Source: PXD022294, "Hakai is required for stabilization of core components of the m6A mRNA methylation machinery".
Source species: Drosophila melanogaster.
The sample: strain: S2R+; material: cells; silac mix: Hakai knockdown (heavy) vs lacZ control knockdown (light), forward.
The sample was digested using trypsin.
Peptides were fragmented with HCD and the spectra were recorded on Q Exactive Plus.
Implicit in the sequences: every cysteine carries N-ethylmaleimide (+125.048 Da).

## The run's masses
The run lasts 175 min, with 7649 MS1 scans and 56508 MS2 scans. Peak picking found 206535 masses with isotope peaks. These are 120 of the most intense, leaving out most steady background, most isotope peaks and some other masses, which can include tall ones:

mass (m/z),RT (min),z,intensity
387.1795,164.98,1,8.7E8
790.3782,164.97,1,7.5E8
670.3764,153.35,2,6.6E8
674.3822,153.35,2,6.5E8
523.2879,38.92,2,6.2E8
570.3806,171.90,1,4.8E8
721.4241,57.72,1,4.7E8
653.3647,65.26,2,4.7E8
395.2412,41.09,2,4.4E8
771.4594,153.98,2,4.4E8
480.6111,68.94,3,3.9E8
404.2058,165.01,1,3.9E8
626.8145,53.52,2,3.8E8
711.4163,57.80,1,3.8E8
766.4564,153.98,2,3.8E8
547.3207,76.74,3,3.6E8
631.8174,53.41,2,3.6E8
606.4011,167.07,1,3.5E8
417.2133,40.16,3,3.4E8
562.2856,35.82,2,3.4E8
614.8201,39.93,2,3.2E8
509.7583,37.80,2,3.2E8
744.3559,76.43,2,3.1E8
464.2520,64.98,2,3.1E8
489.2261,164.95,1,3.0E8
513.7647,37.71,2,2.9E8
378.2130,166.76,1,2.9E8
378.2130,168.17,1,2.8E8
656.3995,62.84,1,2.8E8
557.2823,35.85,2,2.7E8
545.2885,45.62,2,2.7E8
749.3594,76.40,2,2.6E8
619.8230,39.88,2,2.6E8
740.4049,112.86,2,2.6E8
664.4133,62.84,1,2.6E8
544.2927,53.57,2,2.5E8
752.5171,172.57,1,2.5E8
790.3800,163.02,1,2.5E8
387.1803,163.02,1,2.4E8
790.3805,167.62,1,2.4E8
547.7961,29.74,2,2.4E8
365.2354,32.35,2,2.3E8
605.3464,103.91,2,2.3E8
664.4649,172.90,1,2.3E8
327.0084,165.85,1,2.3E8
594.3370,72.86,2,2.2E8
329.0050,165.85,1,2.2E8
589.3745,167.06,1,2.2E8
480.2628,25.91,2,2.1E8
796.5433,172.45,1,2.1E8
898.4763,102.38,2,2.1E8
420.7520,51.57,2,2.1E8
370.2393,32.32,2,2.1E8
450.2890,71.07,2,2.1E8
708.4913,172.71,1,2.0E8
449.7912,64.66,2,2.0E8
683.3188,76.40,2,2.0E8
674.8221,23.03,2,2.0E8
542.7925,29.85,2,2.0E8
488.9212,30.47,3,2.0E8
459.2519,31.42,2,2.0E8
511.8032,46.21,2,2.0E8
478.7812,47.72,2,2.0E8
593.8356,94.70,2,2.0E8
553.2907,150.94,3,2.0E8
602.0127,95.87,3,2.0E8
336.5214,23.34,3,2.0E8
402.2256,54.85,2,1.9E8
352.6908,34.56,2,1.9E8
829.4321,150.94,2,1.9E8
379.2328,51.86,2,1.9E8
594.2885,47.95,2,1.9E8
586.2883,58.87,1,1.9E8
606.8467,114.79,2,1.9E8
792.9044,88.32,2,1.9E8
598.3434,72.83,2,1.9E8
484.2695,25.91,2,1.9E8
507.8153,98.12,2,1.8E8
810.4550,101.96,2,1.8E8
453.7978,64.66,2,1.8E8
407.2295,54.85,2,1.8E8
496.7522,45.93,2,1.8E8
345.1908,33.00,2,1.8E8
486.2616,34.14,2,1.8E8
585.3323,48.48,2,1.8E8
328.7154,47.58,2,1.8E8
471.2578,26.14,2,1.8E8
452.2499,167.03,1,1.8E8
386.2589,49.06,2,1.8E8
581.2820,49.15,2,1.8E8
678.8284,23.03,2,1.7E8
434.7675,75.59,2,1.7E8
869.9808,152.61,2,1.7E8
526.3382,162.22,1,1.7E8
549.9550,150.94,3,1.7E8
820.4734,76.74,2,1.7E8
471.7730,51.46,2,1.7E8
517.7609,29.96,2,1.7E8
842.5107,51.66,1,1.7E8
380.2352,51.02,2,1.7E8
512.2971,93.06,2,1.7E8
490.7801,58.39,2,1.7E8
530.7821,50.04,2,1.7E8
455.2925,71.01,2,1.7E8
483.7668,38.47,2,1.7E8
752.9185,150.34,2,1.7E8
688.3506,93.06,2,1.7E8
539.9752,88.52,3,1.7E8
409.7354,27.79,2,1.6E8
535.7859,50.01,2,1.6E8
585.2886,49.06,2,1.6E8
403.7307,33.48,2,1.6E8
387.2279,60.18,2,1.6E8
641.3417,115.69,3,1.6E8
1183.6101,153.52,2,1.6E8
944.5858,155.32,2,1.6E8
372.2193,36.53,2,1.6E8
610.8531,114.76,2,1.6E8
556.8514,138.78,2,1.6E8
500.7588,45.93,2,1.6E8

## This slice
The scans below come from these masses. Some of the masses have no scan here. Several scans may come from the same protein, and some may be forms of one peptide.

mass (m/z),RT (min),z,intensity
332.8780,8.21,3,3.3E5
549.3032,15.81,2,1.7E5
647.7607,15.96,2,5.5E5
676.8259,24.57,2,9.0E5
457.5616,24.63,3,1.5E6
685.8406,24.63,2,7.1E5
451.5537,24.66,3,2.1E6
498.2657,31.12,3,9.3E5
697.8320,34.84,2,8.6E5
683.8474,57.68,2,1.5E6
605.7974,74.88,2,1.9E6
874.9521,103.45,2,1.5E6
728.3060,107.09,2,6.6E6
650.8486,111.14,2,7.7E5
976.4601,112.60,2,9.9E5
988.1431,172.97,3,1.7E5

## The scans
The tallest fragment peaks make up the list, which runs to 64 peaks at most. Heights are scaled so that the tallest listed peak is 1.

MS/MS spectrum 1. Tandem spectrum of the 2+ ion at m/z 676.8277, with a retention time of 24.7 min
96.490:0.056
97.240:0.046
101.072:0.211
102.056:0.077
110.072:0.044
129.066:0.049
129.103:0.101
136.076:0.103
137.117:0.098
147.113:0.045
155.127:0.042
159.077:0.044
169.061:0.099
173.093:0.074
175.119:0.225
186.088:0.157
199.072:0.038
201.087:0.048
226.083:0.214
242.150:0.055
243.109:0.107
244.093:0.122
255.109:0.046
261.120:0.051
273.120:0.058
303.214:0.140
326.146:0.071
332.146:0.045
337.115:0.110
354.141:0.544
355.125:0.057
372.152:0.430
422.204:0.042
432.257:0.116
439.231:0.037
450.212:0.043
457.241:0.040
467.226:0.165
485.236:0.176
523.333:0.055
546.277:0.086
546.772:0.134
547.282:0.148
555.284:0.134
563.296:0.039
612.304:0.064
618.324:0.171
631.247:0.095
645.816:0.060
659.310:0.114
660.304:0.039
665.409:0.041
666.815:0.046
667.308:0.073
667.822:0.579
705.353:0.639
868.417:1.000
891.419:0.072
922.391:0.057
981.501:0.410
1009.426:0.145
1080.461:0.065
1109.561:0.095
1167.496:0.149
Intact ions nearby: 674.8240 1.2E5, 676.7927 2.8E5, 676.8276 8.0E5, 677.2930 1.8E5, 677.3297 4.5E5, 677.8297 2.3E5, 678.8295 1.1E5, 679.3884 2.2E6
Suggested sequence: ENQLYSADEKR, very high, 99%
Source protein: NF-kappa-B-activating protein (Nkap, Q9VB74)
Peaks accounted for: Q immonium (101.072); a1 (102.056); Y immonium (136.076); internal SA (159.077); y1 (175.119); b2-H2O (226.083); internal QL (242.150); internal NQ (243.109); b2 (244.093); y2 (303.214); b3-H2O (354.141); b3-NH3 (355.125); b3 (372.152); y3 (432.257); a4 (457.241); b4-H2O (467.226); b4 (485.236); y9-H2O^2 (546.277); y9-NH3^2 (546.772); y4 (547.282); y9^2 (555.284); y10^2 (612.304); y5 (618.324); p-H2O^2 (667.822); y6 (705.353); y7 (868.417); y8 (981.501); y9 (1109.561)
Probable co-eluting peptide: GQSASDDELM(ox)QR, charge 2, m/z 676.79; its peaks: b2 (186.088); b3 (273.120); y3 (450.212); y4 (563.296); y7 (922.391); y8 (1009.426); y9 (1080.461); y10 (1167.496)

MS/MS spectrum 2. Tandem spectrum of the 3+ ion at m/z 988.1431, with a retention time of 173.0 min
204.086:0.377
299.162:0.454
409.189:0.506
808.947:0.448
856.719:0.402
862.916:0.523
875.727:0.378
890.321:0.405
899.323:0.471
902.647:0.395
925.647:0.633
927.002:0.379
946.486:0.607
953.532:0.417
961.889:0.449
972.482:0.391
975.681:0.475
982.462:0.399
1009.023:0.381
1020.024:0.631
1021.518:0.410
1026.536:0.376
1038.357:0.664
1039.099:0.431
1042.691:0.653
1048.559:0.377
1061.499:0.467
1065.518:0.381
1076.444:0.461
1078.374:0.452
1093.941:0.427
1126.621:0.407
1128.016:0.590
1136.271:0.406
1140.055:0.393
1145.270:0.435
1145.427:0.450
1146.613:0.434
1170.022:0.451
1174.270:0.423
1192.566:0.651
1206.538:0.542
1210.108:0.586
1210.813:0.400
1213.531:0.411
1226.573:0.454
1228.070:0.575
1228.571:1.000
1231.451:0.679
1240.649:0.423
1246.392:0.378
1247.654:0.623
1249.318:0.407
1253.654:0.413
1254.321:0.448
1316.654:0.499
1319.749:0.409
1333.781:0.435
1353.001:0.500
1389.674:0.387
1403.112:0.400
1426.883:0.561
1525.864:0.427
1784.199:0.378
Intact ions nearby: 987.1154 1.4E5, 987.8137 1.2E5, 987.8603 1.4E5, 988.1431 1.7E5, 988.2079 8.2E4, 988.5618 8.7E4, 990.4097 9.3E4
Suggested sequence: unknown

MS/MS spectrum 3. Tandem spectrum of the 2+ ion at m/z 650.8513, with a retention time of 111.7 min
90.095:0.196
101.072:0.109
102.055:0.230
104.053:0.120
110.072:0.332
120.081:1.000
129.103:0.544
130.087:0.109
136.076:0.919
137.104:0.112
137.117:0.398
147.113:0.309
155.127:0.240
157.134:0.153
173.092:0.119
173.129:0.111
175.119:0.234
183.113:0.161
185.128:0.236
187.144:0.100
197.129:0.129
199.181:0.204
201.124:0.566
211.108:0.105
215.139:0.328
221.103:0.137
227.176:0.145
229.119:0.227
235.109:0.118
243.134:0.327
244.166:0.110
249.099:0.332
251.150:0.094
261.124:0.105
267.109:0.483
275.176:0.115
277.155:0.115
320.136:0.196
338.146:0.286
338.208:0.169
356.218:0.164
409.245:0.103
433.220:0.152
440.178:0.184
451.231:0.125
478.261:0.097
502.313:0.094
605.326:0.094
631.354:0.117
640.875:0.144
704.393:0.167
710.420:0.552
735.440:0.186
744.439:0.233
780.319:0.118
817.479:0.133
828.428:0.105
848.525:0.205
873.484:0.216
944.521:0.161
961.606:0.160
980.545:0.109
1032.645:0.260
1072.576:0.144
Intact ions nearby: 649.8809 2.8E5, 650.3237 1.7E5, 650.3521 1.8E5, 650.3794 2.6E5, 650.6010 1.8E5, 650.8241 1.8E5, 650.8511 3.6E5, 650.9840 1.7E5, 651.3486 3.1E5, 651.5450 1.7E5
Suggested sequence: EVNDVLEAYIK(+8), moderate, 75%
Source protein: DNA polymerase delta subunit 3 (PolD3, Q9Y118), if the peptide is right
Peaks accounted for: a1 (102.055); Y immonium (136.076); y1-H2O (137.117); y1 (155.127); a2 (201.124); b2-H2O (211.108); b2 (229.119); b4-H2O (440.178); y4 (502.313); y5 (631.354); y6 (744.439); y9 (1072.576)

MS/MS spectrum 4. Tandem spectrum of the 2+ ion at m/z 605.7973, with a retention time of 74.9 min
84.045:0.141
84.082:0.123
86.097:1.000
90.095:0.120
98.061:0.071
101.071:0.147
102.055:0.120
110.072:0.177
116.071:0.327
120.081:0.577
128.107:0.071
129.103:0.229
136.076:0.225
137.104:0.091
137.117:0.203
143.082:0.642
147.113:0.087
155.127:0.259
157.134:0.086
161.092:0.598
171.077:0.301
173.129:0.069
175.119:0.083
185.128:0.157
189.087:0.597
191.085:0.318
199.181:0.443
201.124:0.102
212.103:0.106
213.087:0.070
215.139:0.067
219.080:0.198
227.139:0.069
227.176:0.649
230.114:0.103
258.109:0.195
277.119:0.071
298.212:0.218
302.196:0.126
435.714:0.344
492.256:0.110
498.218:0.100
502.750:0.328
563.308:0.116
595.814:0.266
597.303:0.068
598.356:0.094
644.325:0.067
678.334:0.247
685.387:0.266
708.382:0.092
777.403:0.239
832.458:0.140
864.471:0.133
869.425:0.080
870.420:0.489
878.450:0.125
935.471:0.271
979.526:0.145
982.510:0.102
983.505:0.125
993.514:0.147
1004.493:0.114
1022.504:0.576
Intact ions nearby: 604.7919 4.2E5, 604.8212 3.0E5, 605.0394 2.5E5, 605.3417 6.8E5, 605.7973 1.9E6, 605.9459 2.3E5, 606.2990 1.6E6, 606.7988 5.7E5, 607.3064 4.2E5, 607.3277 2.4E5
Suggested sequence: STSGTVDNFFK(+8), very high, 99%
Source protein: DNA polymerase delta subunit 3 (PolD3, Q9Y118)
Peaks accounted for: F immonium (120.081); y1-H2O (137.117); y1 (155.127); a2 (161.092); b2-H2O (171.077); b2 (189.087); b3-H2O (258.109); y2 (302.196); y9-H2O^2 (502.750); y4 (563.308); y5 (678.334); y6 (777.403); y7 (878.450); y8 (935.471); y9-H2O (1004.493); y9 (1022.504)

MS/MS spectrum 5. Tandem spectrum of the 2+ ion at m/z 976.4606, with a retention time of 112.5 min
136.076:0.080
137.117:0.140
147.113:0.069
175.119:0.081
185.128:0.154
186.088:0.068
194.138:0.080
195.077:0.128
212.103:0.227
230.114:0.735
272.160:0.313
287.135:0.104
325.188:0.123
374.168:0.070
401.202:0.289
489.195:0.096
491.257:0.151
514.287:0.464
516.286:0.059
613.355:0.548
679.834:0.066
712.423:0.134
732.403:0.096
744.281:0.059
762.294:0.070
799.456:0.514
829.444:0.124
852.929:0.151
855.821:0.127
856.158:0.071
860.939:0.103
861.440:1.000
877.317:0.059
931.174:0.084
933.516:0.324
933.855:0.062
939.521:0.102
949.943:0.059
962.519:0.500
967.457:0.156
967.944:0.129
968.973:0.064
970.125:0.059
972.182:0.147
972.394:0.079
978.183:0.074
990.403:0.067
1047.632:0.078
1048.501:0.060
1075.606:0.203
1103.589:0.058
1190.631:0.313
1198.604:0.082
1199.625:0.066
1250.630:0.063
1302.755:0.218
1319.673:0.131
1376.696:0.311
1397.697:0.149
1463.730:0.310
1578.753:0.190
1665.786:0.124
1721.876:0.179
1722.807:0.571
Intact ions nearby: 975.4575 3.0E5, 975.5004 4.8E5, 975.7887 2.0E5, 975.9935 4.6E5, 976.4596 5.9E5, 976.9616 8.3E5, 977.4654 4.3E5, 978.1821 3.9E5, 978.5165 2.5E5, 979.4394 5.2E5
Suggested sequence: TQGSDSGEDLYSVVLESR(+10), very high, 99%
Source protein: DNA polymerase delta subunit 3 (PolD3, Q9Y118)
Peaks accounted for: Y immonium (136.076); y1 (185.128); internal QG (186.088); b2-H2O (212.103); b2 (230.114); y2 (272.160); b3 (287.135); b4 (374.168); y3 (401.202); b5 (489.195); y4 (514.287); y5 (613.355); y6 (712.423); b8-H2O (744.281); b8 (762.294); y7 (799.456); b9 (877.317); y8 (962.519); p-H2O^2 (967.457); p-NH3^2 (967.944); b10-H2O (972.394); b10 (990.403); y9 (1075.606); y10 (1190.631); y11 (1319.673); y12 (1376.696); y13 (1463.730); y14 (1578.753); y15 (1665.786); y16 (1722.807)

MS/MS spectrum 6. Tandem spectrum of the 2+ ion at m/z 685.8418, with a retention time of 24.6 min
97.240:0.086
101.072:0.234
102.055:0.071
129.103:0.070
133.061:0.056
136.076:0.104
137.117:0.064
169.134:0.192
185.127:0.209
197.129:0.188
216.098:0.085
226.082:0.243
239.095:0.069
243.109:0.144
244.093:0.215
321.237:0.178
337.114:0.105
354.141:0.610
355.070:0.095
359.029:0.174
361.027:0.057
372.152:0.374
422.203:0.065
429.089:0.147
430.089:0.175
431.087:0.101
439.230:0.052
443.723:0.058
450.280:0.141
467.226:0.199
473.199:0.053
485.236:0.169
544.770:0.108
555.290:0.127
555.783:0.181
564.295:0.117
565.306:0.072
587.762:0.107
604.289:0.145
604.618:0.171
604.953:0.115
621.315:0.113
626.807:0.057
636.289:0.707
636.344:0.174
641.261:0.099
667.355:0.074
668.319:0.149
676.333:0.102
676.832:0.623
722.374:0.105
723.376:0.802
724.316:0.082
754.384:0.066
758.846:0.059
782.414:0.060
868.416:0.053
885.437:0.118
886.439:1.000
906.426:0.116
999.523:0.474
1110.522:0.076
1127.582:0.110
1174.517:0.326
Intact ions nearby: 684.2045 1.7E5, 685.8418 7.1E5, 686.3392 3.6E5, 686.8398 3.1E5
Against scan 1, the neutral mass is about 18.03 Da heavier. The peaks in common include scan 1's b2, b3 and b4. Shifted by that mass: scan 1's y2 to 321.237, y3 to 450.280, y4 to 565.306, y5 to 636.344, y6 to 723.376.
Suggested sequence: ENQLYSADEK(+8)R(+10), very high, 99%
Source protein: NF-kappa-B-activating protein (Nkap, Q9VB74)
Peaks accounted for: Q immonium (101.072); a1 (102.055); Y immonium (136.076); y1 (185.127); a2 (216.098); b2-H2O (226.082); internal NQ (243.109); b2 (244.093); y2 (321.237); b3-H2O (354.141); b3 (372.152); y7^2 (443.723); y3 (450.280); b4-H2O (467.226); b4 (485.236); y9-H2O^2 (555.290); y9-NH3^2 (555.783); y9^2 (564.295); y4 (565.306); y10^2 (621.315); y5 (636.344); p-H2O^2 (676.832); y6 (723.376); y7 (886.439); y8 (999.523); y9 (1127.582)

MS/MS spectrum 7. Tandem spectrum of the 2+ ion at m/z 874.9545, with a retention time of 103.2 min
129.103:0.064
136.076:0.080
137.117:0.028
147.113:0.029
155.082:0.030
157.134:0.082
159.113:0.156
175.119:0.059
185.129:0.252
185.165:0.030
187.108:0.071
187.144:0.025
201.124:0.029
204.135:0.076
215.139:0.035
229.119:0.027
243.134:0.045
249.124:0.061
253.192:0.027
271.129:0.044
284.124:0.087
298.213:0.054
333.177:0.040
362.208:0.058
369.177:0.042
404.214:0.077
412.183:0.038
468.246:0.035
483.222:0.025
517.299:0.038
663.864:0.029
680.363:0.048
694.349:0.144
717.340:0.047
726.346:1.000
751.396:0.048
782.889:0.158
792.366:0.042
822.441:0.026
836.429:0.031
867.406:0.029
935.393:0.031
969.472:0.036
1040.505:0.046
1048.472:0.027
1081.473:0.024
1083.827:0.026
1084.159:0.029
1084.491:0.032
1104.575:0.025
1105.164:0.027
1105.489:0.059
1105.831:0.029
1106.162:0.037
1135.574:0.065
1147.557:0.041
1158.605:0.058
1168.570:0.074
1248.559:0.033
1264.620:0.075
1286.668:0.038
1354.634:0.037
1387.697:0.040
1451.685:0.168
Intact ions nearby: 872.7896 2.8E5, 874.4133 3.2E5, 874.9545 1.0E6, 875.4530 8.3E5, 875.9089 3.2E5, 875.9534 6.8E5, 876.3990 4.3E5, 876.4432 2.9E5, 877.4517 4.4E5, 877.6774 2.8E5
Suggested sequence: ALLPGEGAAM(ox)AAYIAEGK, very high, 99%
Source protein: NF-kappa-B-activating protein (Nkap, Q9VB74)
Peaks accounted for: y1-H2O (129.103); Y immonium (136.076); y1 (147.113); internal PG (155.082); a2 (157.134); b2 (185.129); y2-NH3 (187.108); y2 (204.135); internal PGE (284.124); b3 (298.213); y3 (333.177); y4 (404.214); internal PGEGA (412.183); internal PGEGAA (483.222); y5 (517.299); y6 (680.363); y15-CH4SO^2 (694.349); y15-H2O^2 (717.340); y15^2 (726.346); y7 (751.396); y16^2 (782.889); y8 (822.441); y9 (969.472); y10 (1040.505); y12-CH4SO (1104.575); y12 (1168.570); y14 (1354.634); y15-CH4SO (1387.697); y15 (1451.685)

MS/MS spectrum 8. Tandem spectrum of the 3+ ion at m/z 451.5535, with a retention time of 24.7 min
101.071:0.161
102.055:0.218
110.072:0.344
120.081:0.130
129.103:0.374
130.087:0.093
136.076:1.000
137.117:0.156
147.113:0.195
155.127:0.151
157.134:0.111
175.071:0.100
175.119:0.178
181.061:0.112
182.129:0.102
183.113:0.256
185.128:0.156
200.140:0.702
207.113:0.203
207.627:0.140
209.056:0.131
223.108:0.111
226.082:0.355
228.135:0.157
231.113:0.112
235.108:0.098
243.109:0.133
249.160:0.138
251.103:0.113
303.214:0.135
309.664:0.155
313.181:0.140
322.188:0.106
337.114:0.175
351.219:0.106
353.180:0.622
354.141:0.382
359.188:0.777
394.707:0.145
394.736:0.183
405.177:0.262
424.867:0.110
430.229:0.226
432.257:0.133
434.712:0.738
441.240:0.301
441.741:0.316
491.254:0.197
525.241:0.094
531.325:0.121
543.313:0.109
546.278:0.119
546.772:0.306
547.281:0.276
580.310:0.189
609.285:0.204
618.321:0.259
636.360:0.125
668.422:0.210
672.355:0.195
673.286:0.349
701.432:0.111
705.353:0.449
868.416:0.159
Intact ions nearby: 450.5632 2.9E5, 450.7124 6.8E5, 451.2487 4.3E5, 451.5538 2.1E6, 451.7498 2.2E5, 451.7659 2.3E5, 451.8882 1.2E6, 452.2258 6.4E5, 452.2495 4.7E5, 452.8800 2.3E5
Same neutral mass as scan 1, in a different charge state and at about the same time. Shared peaks include scan 1's y1, y2, y3, y4, y5, y6 and y7.
Suggested sequence: ENQLYSADEKR, very high, 99%
Source protein: NF-kappa-B-activating protein (Nkap, Q9VB74)
Peaks accounted for: Q immonium (101.071); a1 (102.055); Y immonium (136.076); y1 (175.119); y3-H2O^2 (207.627); b2-H2O (226.082); y2 (303.214); y5^2 (309.664); y6^2 (353.180); b3-H2O (354.141); y3 (432.257); y7^2 (434.712); y8^2 (491.254); y9-H2O^2 (546.278); y9-NH3^2 (546.772); y4 (547.281); y5 (618.321); y6 (705.353); y7 (868.416)

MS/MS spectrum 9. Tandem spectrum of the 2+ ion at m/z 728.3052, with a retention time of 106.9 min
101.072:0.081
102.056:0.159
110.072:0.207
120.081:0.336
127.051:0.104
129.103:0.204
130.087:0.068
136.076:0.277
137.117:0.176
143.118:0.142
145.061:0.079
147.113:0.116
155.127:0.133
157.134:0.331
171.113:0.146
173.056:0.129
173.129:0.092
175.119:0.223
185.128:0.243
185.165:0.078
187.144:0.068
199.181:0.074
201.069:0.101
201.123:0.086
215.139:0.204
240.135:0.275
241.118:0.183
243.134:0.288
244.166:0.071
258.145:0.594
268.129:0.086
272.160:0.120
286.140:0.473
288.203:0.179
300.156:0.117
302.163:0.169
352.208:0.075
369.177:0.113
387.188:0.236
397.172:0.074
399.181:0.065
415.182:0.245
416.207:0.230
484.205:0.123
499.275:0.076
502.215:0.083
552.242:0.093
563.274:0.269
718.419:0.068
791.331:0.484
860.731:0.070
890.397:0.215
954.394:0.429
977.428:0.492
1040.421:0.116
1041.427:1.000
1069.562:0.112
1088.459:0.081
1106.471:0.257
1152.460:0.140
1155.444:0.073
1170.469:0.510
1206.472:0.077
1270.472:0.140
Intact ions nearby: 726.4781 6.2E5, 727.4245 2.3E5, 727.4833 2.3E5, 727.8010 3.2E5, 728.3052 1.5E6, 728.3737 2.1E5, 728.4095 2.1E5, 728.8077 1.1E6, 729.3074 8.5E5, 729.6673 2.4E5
Suggested sequence: ALDDCM(ox)IDFDR as its M+1 isotope, moderate, 70%
Source protein: DNA polymerase delta subunit 3 (PolD3, Q9Y118), if the peptide is right
Peaks accounted for: F immonium (120.081); a2 (157.134); y1 (175.119); b2 (185.128); a3 (272.160); b3 (300.156); a4 (387.188); b4-H2O (397.172); b4 (415.182); y4 (552.242); b8-CH4SO (954.394); y7 (1040.421); y7 iso1 (1041.427); y8 (1155.444); y9-CH4SO (1206.472); y9 (1270.472)

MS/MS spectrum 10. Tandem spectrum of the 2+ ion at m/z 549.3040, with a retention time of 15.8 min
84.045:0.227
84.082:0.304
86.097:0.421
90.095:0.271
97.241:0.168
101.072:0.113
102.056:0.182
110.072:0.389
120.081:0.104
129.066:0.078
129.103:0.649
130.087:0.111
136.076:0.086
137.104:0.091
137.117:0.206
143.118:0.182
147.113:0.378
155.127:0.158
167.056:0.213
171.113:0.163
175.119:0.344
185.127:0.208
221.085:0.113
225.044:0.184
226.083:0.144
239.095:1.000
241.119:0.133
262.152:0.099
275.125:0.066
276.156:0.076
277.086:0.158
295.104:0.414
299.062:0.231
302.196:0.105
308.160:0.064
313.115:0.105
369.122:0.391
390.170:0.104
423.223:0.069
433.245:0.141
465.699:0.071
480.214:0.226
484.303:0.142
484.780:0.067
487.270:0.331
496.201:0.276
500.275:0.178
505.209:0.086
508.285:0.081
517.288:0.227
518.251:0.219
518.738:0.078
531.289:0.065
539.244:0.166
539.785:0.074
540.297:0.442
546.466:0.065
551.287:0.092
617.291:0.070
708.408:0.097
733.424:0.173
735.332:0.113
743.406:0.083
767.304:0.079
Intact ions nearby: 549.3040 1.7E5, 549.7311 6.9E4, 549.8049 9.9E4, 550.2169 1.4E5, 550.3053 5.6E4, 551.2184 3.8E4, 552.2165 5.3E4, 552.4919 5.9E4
Suggested sequence: no confident match

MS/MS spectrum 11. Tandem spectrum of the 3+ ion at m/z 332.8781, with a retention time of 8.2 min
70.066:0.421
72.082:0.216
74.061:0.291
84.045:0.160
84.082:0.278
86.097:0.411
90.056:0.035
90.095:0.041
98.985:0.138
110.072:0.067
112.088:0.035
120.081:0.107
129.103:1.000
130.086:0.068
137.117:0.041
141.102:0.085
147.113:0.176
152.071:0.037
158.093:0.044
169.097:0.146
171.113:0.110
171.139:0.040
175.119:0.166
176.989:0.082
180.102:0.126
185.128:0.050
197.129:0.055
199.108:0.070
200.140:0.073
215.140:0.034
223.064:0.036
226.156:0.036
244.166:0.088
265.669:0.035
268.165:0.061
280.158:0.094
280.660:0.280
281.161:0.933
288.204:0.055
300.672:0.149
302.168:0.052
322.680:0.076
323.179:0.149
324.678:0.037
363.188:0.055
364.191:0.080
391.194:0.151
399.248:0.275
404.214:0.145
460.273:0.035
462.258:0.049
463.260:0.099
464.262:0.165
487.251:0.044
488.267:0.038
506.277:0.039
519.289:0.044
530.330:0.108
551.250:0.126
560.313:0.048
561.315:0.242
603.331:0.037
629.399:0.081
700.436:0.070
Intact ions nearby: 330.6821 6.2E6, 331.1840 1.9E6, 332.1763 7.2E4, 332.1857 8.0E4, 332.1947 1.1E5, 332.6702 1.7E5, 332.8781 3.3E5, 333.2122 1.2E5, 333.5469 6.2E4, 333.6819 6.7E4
Suggested sequence: AKPAVSAKPK, very high, 99%
Source protein: Histone H1 (His1, P02255)
Peaks accounted for: P immonium (70.066); V immonium (72.082); y1^2 (74.061); K-NH3 immonium (84.082); y1-H2O (129.103); y1-NH3 (130.086); y1 (147.113); b2 (200.140); y2-H2O (226.156); y2 (244.166); y5^2 (265.669); internal PAV (268.165); y8^2 (399.248); y5 (530.330); y6 (629.399); y7 (700.436)

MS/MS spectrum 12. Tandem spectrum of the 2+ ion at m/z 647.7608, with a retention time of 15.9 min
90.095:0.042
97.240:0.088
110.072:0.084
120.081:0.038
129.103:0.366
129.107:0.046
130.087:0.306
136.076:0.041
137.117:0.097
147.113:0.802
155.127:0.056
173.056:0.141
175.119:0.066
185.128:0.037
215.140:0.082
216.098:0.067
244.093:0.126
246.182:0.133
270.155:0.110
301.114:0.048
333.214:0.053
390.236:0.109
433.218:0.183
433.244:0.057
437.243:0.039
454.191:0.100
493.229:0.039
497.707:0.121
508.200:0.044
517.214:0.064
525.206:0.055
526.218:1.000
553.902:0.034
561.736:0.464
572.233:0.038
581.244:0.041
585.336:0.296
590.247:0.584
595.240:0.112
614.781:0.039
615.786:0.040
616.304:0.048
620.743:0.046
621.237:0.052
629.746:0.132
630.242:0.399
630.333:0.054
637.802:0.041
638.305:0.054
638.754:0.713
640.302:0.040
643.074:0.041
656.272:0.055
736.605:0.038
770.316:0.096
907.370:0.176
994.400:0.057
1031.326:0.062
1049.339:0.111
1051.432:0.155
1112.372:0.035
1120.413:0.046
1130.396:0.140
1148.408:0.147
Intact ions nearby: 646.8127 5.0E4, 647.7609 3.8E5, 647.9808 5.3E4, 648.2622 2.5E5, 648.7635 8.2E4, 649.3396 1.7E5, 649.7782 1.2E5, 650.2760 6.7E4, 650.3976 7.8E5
Suggested sequence: none found

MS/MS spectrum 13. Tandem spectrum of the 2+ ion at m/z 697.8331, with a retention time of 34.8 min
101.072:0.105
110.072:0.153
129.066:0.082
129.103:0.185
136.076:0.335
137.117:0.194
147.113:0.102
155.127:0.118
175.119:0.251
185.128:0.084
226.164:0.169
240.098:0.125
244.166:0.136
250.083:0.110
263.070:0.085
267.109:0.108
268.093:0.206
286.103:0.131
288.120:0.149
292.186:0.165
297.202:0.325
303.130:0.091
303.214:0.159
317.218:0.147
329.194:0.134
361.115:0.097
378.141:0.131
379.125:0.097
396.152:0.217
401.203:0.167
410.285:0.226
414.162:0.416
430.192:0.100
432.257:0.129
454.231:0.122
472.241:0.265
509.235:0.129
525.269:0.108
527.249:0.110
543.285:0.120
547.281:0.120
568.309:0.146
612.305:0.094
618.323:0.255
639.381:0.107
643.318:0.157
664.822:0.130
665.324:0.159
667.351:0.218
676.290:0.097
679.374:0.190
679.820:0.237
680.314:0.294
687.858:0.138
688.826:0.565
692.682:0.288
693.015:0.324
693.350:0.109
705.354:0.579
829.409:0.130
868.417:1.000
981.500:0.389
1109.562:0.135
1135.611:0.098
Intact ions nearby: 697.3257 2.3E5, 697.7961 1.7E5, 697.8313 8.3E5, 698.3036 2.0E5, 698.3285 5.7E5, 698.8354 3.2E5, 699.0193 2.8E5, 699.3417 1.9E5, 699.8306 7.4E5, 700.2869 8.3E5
Compared with scan 1, this peptide measures about 42.01 Da heavier. Recurring here: that scan's y3, y4, y5, y6, y7, y8, y9 and y10^2. Shifted by that mass: that scan's b2 to 286.103, b3 to 414.162, b4 to 527.249.
Suggested sequence: (ac)-ENQLYSADEKR, high, 85%
Source protein: NF-kappa-B-activating protein (Nkap, Q9VB74)
Peaks accounted for: Q immonium (101.072); Y immonium (136.076); y1 (175.119); b2-H2O (268.093); b2 (286.103); y2 (303.214); b3-H2O (396.152); b3 (414.162); y3 (432.257); b4-H2O (509.235); b4 (527.249); y4 (547.281); y10^2 (612.305); y5 (618.323); p-H2O^2 (688.826); y6 (705.354); y7 (868.417); y8 (981.500); y9 (1109.562)

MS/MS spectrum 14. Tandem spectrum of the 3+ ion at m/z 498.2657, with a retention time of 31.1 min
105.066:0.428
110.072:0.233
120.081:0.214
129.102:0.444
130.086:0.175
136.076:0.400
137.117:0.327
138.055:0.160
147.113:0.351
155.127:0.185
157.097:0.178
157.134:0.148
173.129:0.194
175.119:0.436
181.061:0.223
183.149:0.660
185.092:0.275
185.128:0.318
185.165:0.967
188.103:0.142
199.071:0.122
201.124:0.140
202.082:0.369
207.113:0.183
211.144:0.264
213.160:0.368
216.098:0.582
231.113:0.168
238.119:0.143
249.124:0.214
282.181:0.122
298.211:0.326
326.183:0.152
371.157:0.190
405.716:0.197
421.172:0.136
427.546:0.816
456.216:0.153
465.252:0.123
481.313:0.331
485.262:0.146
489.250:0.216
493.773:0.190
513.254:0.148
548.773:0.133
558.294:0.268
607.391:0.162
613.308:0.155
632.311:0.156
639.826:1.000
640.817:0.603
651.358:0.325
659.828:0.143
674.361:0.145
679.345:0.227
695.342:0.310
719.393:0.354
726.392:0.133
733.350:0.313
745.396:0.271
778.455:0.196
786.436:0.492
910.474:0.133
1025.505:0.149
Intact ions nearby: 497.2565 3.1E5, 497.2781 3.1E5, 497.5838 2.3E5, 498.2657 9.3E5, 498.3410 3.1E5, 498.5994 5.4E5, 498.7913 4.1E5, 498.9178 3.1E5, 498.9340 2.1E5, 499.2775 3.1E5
Suggested sequence: IVPSAN(deam)GTTPHNGVK, high, 90%
Source protein: DNA polymerase delta subunit 3 (PolD3, Q9Y118)
Peaks accounted for: H immonium (110.072); y1-H2O (129.102); y1-NH3 (130.086); y1 (147.113); a2 (185.165); b2 (213.160); y6^2 (326.183); internal PSAN(deam) (371.157); y13^3 (427.546); y10^2 (513.254); y11^2 (548.773); y13^2 (640.817); y6 (651.358); y9 (910.474); y10 (1025.505)

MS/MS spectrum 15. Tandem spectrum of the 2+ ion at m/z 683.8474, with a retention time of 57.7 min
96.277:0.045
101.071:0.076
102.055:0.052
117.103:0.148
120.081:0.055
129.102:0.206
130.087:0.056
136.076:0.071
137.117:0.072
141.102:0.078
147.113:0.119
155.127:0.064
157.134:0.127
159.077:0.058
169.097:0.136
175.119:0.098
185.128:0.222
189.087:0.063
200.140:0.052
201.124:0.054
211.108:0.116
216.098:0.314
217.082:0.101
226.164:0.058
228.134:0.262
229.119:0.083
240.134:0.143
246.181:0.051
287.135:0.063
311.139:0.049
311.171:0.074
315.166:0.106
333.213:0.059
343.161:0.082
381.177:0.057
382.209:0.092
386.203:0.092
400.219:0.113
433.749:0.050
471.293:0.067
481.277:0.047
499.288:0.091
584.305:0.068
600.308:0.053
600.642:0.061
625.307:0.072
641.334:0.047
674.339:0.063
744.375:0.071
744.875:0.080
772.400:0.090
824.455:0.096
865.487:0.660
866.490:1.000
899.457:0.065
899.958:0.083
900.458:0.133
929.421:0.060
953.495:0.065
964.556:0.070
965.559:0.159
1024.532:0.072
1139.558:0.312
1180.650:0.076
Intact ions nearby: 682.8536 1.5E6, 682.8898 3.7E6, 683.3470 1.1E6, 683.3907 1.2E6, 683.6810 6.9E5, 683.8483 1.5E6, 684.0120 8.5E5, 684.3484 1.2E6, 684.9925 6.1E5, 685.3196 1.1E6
Suggested sequence: VQDAESQLYSVK, very high, 99%
Source protein: DNA polymerase delta subunit 3 (PolD3, Q9Y118)
Peaks accounted for: Q immonium (101.071); E immonium (102.055); y1-H2O (129.102); y1-NH3 (130.087); Y immonium (136.076); y1 (147.113); a2 (200.140); b2-NH3 (211.108); b2 (228.134); y2 (246.181); a3 (315.166); y3 (333.213); b3 (343.161); y11-H2O^2 (625.307); y7 (824.455); y8 (953.495); y9 (1024.532); y10 (1139.558)

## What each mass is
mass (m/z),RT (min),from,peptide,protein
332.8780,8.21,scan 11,AKPAVSAKPK,His1
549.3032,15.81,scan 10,unknown,-
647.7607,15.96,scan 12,unknown,-
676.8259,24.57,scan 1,ENQLYSADEKR,Nkap
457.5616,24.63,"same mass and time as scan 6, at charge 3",ENQLYSADEK(+8)R(+10),Nkap
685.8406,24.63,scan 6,ENQLYSADEK(+8)R(+10),Nkap
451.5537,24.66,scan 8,ENQLYSADEKR,Nkap
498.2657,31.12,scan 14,IVPSAN(deam)GTTPHNGVK,PolD3
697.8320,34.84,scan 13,(ac)-ENQLYSADEKR,Nkap
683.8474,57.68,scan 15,VQDAESQLYSVK,PolD3
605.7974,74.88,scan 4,STSGTVDNFFK(+8),PolD3
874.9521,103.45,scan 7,ALLPGEGAAM(ox)AAYIAEGK,Nkap
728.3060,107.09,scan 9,ALDDCM(ox)IDFDR as its M+1 isotope (uncertain),"PolD3, if the peptide is right"
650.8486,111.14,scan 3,EVNDVLEAYIK(+8) (uncertain),"PolD3, if the peptide is right"
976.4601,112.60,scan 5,TQGSDSGEDLYSVVLESR(+10),PolD3
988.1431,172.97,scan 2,unknown,-

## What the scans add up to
- Scans 1, 6, 7, 8 and 13: 2 peptides of NF-kappa-B-activating protein (Nkap, Q9VB74). These scans cover residues 360-377 and 418-428 of its 463 residues.
- Scans 4, 5, 14 and 15: 4 peptides of DNA polymerase delta subunit 3 (PolD3, Q9Y118). These scans cover residues 63-80, 88-99, 133-147 and 233-243 of its 431 residues. Scans 3 and 9 may belong here too.